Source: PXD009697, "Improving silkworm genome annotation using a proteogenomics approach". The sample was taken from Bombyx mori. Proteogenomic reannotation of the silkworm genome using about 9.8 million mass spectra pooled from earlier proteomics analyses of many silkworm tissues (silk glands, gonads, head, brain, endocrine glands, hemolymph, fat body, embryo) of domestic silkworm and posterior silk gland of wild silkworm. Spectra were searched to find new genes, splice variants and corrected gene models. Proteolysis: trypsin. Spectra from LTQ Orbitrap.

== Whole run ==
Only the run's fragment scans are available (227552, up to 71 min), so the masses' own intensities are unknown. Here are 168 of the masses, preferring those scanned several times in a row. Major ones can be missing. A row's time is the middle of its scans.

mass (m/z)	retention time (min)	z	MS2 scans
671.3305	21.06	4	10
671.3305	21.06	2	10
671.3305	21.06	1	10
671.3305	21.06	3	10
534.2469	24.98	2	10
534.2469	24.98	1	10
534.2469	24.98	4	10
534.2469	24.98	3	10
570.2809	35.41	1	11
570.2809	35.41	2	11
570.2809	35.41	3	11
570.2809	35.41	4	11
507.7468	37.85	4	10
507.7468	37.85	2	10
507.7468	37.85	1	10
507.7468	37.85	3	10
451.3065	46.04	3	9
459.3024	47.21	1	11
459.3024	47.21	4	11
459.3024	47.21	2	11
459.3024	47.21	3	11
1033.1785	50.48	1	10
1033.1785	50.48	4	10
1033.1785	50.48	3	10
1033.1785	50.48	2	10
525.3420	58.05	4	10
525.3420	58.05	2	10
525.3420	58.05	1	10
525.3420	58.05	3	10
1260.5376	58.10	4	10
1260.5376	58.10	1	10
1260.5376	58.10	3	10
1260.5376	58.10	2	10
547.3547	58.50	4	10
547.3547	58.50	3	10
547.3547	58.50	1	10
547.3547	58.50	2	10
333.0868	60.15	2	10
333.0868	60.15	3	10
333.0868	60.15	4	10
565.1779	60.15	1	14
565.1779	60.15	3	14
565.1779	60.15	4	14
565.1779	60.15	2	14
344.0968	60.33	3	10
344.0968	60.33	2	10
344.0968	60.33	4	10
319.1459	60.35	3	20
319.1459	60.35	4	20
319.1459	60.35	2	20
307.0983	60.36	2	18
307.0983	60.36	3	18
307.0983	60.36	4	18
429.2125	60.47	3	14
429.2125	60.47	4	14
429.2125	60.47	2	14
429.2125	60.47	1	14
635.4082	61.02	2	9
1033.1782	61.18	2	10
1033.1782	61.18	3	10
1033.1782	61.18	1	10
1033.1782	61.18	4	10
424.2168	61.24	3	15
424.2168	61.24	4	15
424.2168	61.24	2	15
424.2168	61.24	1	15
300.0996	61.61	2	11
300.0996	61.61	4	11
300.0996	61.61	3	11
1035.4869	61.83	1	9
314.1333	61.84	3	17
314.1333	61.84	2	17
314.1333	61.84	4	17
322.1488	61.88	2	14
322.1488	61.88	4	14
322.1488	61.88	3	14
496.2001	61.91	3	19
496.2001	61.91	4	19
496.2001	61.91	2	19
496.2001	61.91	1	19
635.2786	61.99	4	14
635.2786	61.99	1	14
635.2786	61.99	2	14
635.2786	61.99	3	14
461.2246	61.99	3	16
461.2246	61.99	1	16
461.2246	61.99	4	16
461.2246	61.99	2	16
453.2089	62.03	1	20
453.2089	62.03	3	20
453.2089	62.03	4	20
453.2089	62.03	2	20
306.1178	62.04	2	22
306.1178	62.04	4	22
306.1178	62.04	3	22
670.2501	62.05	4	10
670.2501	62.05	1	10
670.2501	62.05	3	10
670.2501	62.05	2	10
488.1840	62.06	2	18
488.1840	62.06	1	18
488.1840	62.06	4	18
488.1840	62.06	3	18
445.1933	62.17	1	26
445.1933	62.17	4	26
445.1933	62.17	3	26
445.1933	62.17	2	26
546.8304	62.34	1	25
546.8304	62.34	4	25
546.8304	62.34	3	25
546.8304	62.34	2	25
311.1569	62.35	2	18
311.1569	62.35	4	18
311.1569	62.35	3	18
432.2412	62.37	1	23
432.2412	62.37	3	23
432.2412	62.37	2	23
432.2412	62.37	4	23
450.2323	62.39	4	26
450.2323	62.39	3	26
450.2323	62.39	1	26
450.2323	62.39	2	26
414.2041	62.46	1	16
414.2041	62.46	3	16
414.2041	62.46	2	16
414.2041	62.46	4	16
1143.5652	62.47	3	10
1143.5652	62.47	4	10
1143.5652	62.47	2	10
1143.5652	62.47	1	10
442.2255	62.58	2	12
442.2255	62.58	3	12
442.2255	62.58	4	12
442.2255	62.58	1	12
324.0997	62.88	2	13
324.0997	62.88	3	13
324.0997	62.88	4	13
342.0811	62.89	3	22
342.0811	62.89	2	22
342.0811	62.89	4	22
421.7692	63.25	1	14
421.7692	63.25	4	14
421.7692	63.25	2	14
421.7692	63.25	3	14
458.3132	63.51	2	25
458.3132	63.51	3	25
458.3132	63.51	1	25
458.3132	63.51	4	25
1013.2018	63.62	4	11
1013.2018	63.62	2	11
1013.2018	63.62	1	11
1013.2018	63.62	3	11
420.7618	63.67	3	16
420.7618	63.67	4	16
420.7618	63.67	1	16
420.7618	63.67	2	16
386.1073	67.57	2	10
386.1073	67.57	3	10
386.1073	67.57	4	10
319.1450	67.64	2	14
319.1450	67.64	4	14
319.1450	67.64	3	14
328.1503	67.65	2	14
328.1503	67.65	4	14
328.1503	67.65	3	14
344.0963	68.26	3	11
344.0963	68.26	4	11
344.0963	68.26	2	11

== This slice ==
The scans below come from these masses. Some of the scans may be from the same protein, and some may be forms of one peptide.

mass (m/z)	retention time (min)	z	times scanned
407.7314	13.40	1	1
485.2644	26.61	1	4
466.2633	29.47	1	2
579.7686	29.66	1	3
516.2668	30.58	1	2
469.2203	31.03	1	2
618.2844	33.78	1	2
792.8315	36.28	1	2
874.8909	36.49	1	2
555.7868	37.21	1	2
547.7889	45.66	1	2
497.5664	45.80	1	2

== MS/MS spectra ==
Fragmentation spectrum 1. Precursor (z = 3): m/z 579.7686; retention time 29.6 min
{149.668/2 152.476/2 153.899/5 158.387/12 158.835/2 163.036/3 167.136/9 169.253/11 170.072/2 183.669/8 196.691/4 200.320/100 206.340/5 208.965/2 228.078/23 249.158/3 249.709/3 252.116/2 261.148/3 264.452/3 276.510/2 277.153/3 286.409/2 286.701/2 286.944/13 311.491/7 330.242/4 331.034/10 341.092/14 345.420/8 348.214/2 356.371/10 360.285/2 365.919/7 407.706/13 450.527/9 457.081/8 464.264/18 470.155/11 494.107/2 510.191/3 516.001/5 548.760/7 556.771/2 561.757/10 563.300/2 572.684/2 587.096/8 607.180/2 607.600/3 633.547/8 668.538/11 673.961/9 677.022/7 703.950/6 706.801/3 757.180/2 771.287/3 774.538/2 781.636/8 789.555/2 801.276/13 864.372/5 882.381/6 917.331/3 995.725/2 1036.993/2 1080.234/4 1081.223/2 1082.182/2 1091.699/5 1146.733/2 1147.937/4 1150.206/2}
Identified fragments: -
Call: not identified

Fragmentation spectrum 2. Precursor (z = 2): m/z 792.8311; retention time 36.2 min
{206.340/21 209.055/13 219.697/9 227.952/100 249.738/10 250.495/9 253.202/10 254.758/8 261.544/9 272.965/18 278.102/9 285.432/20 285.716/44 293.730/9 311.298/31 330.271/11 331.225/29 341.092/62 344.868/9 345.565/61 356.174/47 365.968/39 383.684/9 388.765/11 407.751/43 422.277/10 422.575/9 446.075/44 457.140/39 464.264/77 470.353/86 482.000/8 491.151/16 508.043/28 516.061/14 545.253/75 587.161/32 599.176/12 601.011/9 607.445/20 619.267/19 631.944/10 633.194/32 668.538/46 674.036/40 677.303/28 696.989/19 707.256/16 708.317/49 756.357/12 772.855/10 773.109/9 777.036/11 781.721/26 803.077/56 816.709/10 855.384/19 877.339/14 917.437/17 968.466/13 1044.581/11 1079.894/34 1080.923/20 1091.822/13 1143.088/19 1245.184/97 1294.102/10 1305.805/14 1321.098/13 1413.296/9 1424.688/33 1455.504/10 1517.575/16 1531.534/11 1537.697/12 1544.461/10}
Identified fragments: 545.253 (y5); 708.317 (y6 +Y); 855.384 (y7 +F); 968.466 (y8 +L); 877.339 (b7); 599.176 (b5-H2O)
Call: C[+58.0055]PDNELFYPGDQ[+0.9840]K
Reliability: 50%

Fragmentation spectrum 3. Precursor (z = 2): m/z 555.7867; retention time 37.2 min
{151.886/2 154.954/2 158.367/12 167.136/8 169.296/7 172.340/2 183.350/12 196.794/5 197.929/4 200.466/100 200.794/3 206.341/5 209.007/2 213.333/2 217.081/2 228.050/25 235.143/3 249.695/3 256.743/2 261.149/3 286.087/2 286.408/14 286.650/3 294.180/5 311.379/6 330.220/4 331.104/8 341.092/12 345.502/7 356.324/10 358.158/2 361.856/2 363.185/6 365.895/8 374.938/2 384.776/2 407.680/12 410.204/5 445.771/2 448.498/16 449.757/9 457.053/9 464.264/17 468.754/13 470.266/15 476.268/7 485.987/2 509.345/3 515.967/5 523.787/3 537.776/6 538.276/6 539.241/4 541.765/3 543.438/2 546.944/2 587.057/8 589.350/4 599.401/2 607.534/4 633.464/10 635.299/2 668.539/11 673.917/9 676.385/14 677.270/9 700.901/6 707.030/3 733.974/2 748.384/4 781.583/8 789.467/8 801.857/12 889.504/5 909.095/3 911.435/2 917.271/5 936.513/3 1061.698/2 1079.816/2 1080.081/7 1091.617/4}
Identified fragments: 363.185 (y3 +TN[Deamidated]K); 476.268 (y4 +I); 589.350 (y5 +L); 676.385 (y6 +S); 789.467 (y7 +L); 936.513 (y8 +M[Oxidation]); 468.754 (y8 2+); 635.299 (b6); 748.384 (b7 +I); 523.787 (precursor-CH4SO 2+)
Call: SSM[Oxidation]LSLITN[Deamidated]K
Reliability: 70%

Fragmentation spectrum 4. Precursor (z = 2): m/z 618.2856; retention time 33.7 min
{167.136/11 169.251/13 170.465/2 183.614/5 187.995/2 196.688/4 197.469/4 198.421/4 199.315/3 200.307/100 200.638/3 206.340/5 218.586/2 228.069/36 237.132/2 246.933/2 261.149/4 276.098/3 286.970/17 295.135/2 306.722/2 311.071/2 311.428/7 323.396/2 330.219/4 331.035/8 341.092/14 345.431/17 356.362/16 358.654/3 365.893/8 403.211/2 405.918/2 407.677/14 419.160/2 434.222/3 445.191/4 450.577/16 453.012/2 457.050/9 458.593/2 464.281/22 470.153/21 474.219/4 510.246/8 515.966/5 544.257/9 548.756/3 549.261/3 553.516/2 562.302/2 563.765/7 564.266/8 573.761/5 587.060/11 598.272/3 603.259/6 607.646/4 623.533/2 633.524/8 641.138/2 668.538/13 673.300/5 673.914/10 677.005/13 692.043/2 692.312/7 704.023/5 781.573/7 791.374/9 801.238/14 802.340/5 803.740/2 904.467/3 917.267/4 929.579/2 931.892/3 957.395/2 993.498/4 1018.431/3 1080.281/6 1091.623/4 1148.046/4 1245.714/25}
Identified fragments: 434.222 (y4); 692.312 (y6 +EE); 791.374 (y7 +V); 904.467 (y8 +I); 445.191 (b4); 544.257 (b5 +V); 673.300 (b6 +E); 802.340 (b7 +E); 1018.431 (b9 +SE); 573.761 (b10 2+ +K)
Call: N[Deamidated]SQ[Deamidated]IVEESEKA
Reliability: 70%

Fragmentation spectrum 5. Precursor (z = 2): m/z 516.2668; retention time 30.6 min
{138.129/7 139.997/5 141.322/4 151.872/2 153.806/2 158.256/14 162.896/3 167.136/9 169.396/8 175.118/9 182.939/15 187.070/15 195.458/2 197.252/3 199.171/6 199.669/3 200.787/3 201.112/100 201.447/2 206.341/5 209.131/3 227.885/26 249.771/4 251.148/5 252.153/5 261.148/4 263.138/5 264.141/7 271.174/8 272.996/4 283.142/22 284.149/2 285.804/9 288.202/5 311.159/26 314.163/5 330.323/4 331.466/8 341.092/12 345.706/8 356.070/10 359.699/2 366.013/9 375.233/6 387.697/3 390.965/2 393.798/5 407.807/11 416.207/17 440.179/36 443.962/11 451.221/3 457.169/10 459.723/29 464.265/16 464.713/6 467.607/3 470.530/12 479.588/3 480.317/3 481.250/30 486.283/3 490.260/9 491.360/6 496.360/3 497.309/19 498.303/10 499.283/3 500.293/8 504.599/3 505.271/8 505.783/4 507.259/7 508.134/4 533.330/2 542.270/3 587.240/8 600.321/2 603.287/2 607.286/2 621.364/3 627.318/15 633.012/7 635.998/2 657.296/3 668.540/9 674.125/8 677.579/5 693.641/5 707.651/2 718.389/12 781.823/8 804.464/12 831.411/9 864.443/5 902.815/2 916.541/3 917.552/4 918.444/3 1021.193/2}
Identified fragments: 175.118 (y1 +R); 288.202 (y2 +I); 375.233 (y3 +S); 490.260 (y4 +D); 627.318 (y5 +H); 314.163 (y5 2+); 387.697 (y6 2+ +F); 831.411 (y7 +G); 416.207 (y7 2+); 918.444 (y8 +S); 459.723 (y8 2+); 542.270 (b5); 657.296 (b6 +D); 271.174 (y2-NH3); 507.259 (precursor-H2O 2+)
Call: ISGFHDSIR
Reliability: 99%

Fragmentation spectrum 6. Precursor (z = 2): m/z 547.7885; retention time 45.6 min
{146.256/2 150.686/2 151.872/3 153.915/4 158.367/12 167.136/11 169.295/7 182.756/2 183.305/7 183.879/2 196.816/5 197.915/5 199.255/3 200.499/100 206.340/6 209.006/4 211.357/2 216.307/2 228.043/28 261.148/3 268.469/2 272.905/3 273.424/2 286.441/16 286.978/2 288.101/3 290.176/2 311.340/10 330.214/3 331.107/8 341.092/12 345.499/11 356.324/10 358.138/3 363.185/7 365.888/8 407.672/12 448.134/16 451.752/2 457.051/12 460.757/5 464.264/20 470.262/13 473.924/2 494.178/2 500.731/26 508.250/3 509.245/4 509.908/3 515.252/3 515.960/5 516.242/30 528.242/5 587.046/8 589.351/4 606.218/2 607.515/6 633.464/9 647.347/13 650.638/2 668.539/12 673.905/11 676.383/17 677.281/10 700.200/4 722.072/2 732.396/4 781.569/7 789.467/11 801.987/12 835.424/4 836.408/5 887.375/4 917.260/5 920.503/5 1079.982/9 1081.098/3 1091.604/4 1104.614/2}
Identified fragments: 363.185 (y3 +TN[Deamidated]K); 589.351 (y5 +LI); 676.383 (y6 +S); 789.467 (y7 +L); 920.503 (y8 +M); 460.757 (y8 2+); 732.396 (b7); 451.752 (y8-H2O 2+); 288.101 (b3-H2O)
Call: SSMLSLITN[Deamidated]K
Reliability: 50%

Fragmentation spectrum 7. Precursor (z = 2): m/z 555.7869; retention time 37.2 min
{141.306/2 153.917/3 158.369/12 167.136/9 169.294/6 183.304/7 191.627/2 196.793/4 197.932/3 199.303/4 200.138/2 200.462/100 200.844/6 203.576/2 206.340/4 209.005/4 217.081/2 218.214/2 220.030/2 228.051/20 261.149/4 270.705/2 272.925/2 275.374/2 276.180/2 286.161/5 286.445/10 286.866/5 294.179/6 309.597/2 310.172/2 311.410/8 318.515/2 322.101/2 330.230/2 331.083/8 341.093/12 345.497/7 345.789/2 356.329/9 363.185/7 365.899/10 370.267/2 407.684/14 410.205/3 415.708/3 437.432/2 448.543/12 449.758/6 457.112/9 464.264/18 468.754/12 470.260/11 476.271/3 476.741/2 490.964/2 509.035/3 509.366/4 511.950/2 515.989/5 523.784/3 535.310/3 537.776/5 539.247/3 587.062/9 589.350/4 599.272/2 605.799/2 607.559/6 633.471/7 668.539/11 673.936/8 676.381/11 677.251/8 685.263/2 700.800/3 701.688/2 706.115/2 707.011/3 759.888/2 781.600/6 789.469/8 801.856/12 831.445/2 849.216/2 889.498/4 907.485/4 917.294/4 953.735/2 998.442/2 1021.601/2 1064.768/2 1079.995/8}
Identified fragments: 363.185 (y3 +TN[Deamidated]K); 476.271 (y4 +I); 589.350 (y5 +L); 676.381 (y6 +S); 789.469 (y7 +L); 468.754 (y8 2+ +M[Oxidation]); 322.101 (b3 +SSM[Oxidation]); 523.784 (precursor-CH4SO 2+)
Call: SSM[Oxidation]LSLITN[Deamidated]K
Reliability: 50%

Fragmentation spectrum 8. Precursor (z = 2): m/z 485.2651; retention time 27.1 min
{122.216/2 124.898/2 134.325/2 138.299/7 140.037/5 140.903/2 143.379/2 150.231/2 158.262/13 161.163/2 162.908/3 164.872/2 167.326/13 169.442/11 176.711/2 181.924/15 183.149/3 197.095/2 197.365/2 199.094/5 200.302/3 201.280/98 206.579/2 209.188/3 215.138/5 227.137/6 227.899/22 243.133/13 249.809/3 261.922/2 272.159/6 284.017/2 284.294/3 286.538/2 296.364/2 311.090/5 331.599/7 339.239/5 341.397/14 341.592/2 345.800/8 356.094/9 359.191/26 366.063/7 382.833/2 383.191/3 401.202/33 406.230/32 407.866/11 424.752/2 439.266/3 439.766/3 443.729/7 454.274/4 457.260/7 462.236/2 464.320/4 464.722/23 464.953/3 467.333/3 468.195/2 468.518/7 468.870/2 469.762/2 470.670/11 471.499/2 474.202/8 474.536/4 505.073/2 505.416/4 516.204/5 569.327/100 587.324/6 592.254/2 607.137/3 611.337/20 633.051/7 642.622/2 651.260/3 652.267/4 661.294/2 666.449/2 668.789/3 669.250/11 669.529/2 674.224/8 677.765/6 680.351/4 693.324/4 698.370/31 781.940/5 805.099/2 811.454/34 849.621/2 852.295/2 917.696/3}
Identified fragments: 359.191 (y3 +PDK); 569.327 (y5 +PI); 698.370 (y6 +E); 811.454 (y7 +L); 406.230 (y7 2+); 272.159 (b3 +SAL); 401.202 (b4 +E); 611.337 (b6 +PI); 383.191 (b4-H2O)
Call: SALEPIPDK
Reliability: 80%

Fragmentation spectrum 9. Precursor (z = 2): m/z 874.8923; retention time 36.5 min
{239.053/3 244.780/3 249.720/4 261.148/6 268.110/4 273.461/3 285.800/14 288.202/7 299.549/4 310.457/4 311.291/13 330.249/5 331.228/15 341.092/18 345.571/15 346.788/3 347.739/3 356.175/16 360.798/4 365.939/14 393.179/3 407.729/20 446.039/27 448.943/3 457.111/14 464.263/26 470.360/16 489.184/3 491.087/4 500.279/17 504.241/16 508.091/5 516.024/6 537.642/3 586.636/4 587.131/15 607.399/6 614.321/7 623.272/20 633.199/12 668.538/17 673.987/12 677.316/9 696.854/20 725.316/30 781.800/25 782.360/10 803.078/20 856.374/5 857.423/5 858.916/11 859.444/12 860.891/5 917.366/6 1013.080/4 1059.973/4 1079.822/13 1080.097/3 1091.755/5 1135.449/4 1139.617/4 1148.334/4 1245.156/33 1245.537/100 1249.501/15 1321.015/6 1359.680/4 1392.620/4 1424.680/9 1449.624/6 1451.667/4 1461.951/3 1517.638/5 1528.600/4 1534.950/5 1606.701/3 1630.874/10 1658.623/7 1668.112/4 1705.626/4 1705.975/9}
Identified fragments: 288.202 (y2 +LR); 500.279 (y4 +PD); 614.321 (y5 +N); 1245.537 (y10); 623.272 (y10 2+); 1449.624 (y12 +GF); 725.316 (y12 2+); 504.241 (b5); 1135.449 (b10); 1249.501 (b11 +N)
Call: DAIGFPEM[Oxidation]EENPDLR
Reliability: 90%

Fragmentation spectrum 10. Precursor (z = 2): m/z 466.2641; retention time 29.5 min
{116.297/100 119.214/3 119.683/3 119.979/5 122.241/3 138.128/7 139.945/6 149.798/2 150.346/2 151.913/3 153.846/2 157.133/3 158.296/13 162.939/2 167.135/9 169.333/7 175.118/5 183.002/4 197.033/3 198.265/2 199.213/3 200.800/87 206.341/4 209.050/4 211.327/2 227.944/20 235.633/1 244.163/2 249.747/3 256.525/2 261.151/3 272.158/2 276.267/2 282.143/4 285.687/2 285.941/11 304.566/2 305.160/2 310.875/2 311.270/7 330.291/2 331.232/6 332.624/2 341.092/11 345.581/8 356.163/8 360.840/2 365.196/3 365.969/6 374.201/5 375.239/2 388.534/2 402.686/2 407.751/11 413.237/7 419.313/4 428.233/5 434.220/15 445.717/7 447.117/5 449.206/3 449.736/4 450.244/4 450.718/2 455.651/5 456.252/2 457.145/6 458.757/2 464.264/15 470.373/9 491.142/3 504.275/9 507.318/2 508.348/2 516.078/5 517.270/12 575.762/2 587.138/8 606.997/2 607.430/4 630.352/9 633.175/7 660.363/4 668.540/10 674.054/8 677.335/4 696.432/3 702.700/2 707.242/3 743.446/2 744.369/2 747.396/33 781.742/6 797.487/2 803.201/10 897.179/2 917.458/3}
Identified fragments: 175.118 (y1 +R); 504.275 (y4 +Q[Deamidated]TV); 660.363 (y6 +GV); 747.396 (y7 +S); 374.201 (y7 2+); 272.158 (b3 +AIS); 365.196 (y7-H2O 2+); 157.133 (a2); 244.163 (a3)
Call: AISGVQ[Deamidated]TVR
Reliability: 55%

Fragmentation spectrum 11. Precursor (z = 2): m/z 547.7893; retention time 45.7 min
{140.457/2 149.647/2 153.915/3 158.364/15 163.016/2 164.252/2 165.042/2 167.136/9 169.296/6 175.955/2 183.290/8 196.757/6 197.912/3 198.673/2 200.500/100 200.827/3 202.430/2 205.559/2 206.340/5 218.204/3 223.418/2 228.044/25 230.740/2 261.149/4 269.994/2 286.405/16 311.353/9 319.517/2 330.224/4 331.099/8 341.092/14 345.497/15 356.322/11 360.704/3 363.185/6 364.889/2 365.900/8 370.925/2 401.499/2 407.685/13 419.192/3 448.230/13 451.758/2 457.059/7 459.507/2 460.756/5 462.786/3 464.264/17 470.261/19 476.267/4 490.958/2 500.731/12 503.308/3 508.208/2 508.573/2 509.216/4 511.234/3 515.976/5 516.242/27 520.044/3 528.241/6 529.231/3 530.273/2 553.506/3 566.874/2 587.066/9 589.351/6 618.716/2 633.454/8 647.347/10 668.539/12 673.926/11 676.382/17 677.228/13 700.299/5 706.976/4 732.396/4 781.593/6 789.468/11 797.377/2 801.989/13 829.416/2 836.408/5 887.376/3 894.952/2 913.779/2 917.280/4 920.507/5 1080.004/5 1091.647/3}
Identified fragments: 363.185 (y3 +TN[Deamidated]K); 476.267 (y4 +I); 589.351 (y5 +L); 676.382 (y6 +S); 789.468 (y7 +L); 920.507 (y8 +M); 460.756 (y8 2+); 419.192 (b4); 732.396 (b7 +SLI); 451.758 (y8-H2O 2+)
Call: SSMLSLITN[Deamidated]K
Reliability: 75%

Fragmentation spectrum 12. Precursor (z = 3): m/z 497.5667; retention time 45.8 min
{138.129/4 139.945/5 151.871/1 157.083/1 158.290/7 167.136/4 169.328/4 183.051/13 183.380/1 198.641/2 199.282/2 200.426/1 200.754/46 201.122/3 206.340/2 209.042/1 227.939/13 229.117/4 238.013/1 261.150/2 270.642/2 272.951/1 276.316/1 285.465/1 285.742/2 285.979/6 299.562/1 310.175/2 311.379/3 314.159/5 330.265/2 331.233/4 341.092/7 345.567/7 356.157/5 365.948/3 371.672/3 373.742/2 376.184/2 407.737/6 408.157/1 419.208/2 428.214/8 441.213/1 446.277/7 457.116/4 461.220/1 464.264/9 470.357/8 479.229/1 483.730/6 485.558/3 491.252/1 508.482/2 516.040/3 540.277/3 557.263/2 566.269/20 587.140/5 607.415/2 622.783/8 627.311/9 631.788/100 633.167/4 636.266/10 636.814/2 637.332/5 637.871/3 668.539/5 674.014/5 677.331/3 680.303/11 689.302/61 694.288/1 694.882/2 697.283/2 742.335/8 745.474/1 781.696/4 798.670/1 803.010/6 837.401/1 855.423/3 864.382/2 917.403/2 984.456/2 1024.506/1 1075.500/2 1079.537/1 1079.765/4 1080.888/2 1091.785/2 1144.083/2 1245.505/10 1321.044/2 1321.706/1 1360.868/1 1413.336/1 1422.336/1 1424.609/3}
Identified fragments: 310.175 (y2 +YK); 441.213 (y3 +M); 540.277 (y4 +V); 270.642 (y4 2+); 627.311 (y5 +S); 314.159 (y5 2+); 742.335 (y6 +D); 371.672 (y6 2+); 855.423 (y7 +L); 428.214 (y7 2+); 984.456 (y8 +E); 566.269 (y9 2+ +F); 631.788 (y10 2+ +M); 689.302 (y11 2+ +D); 229.117 (b2 +LD); 636.266 (b5 +MFE); 864.382 (b7 +LD); 837.401 (y7-H2O); 419.208 (y7-H2O 2+); 483.730 (y8-H2O 2+); 557.263 (y9-H2O 2+); 622.783 (y10-H2O 2+); 680.303 (y11-H2O 2+); 201.122 (a2); 408.157 (MFE internal)
Call: LDMFELDSVMYK
Reliability: 75%

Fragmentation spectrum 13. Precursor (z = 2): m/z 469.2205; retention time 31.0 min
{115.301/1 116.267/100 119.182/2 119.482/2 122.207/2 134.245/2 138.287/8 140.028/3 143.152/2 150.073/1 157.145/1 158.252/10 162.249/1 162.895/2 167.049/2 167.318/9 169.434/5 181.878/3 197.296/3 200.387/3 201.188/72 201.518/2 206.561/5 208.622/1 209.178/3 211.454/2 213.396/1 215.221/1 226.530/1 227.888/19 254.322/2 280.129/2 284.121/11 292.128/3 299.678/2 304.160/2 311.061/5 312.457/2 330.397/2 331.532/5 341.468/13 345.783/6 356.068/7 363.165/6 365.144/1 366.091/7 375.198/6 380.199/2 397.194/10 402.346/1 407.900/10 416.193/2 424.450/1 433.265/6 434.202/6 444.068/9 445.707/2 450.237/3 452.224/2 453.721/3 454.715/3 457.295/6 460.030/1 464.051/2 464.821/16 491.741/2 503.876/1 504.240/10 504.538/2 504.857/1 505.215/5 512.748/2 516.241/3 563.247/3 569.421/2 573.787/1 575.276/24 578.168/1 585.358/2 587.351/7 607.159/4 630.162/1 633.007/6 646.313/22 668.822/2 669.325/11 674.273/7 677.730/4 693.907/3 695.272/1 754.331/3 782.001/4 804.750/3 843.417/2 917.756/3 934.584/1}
Identified fragments: 304.160 (y2 +Q[Deamidated]R); 375.198 (y3 +A); 504.240 (y4 +E); 575.276 (y5 +A); 646.313 (y6 +A); 397.194 (y7 2+ +F); 292.128 (b3 +SGF); 363.165 (b4 +A); 434.202 (b5 +A); 563.247 (b6 +E); 416.193 (b5-H2O)
Call: SGFAAEAQ[Deamidated]R
Reliability: 99%

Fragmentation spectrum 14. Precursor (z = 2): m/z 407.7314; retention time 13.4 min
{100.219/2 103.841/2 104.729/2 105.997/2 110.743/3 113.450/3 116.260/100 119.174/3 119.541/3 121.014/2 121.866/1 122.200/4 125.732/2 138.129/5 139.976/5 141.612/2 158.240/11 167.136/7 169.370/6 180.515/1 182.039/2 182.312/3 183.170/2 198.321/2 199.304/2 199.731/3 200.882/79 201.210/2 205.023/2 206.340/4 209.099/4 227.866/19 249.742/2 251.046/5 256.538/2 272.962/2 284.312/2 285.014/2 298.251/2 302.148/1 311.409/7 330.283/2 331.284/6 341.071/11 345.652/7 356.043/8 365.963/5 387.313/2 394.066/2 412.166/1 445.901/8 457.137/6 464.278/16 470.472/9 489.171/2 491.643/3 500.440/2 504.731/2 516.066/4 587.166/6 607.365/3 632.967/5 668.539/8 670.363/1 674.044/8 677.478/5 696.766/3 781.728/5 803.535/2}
Identified fragments: -
Call: no confident match

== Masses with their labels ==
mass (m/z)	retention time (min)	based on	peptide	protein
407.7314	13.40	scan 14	unassigned	-
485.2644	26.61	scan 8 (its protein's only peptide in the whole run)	SALEPIPDK (uncertain)	Uncharacterized protein (A0A8R1WL49), if the peptide is right (rests on one peptide)
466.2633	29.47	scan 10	AISGVQ[Deamidated]TVR (uncertain)	Histone-lysine N-methyltransferase (A0A8R2R867), if the peptide is right
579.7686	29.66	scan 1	unassigned	-
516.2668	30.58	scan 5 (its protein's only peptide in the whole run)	ISGFHDSIR	Eukaryotic translation initiation factor 3 subunit K (Q1HPS4) (rests on one peptide)
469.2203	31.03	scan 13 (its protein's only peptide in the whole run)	SGFAAEAQ[Deamidated]R	Transgelin (Q1HQ70) (rests on one peptide)
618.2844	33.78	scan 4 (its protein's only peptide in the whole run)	N[Deamidated]SQ[Deamidated]IVEESEKA (uncertain)	Uncharacterized protein (A0A8R2AMU2), if the peptide is right (rests on one peptide)
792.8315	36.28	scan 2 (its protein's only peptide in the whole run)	C[+58.0055]PDNELFYPGDQ[+0.9840]K (only a guess)	DUF4789 domain-containing protein (A0A8R2AJP8), if the peptide is right (rests on one peptide)
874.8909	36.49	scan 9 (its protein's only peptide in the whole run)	DAIGFPEM[Oxidation]EENPDLR	DUF4789 domain-containing protein (A0A8R2AJP8) (rests on one peptide)
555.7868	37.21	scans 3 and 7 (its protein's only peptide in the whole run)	SSM[Oxidation]LSLITN[Deamidated]K (uncertain)	a variant or close relative of C-type lectin domain-containing protein (A0A8R2AI98), if the peptide is right (rests on one peptide)
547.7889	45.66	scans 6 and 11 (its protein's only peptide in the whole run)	SSMLSLITN[Deamidated]K (uncertain)	a variant or close relative of C-type lectin domain-containing protein (A0A8R2AI98), if the peptide is right (rests on one peptide)
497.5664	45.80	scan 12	LDMFELDSVMYK (uncertain)	-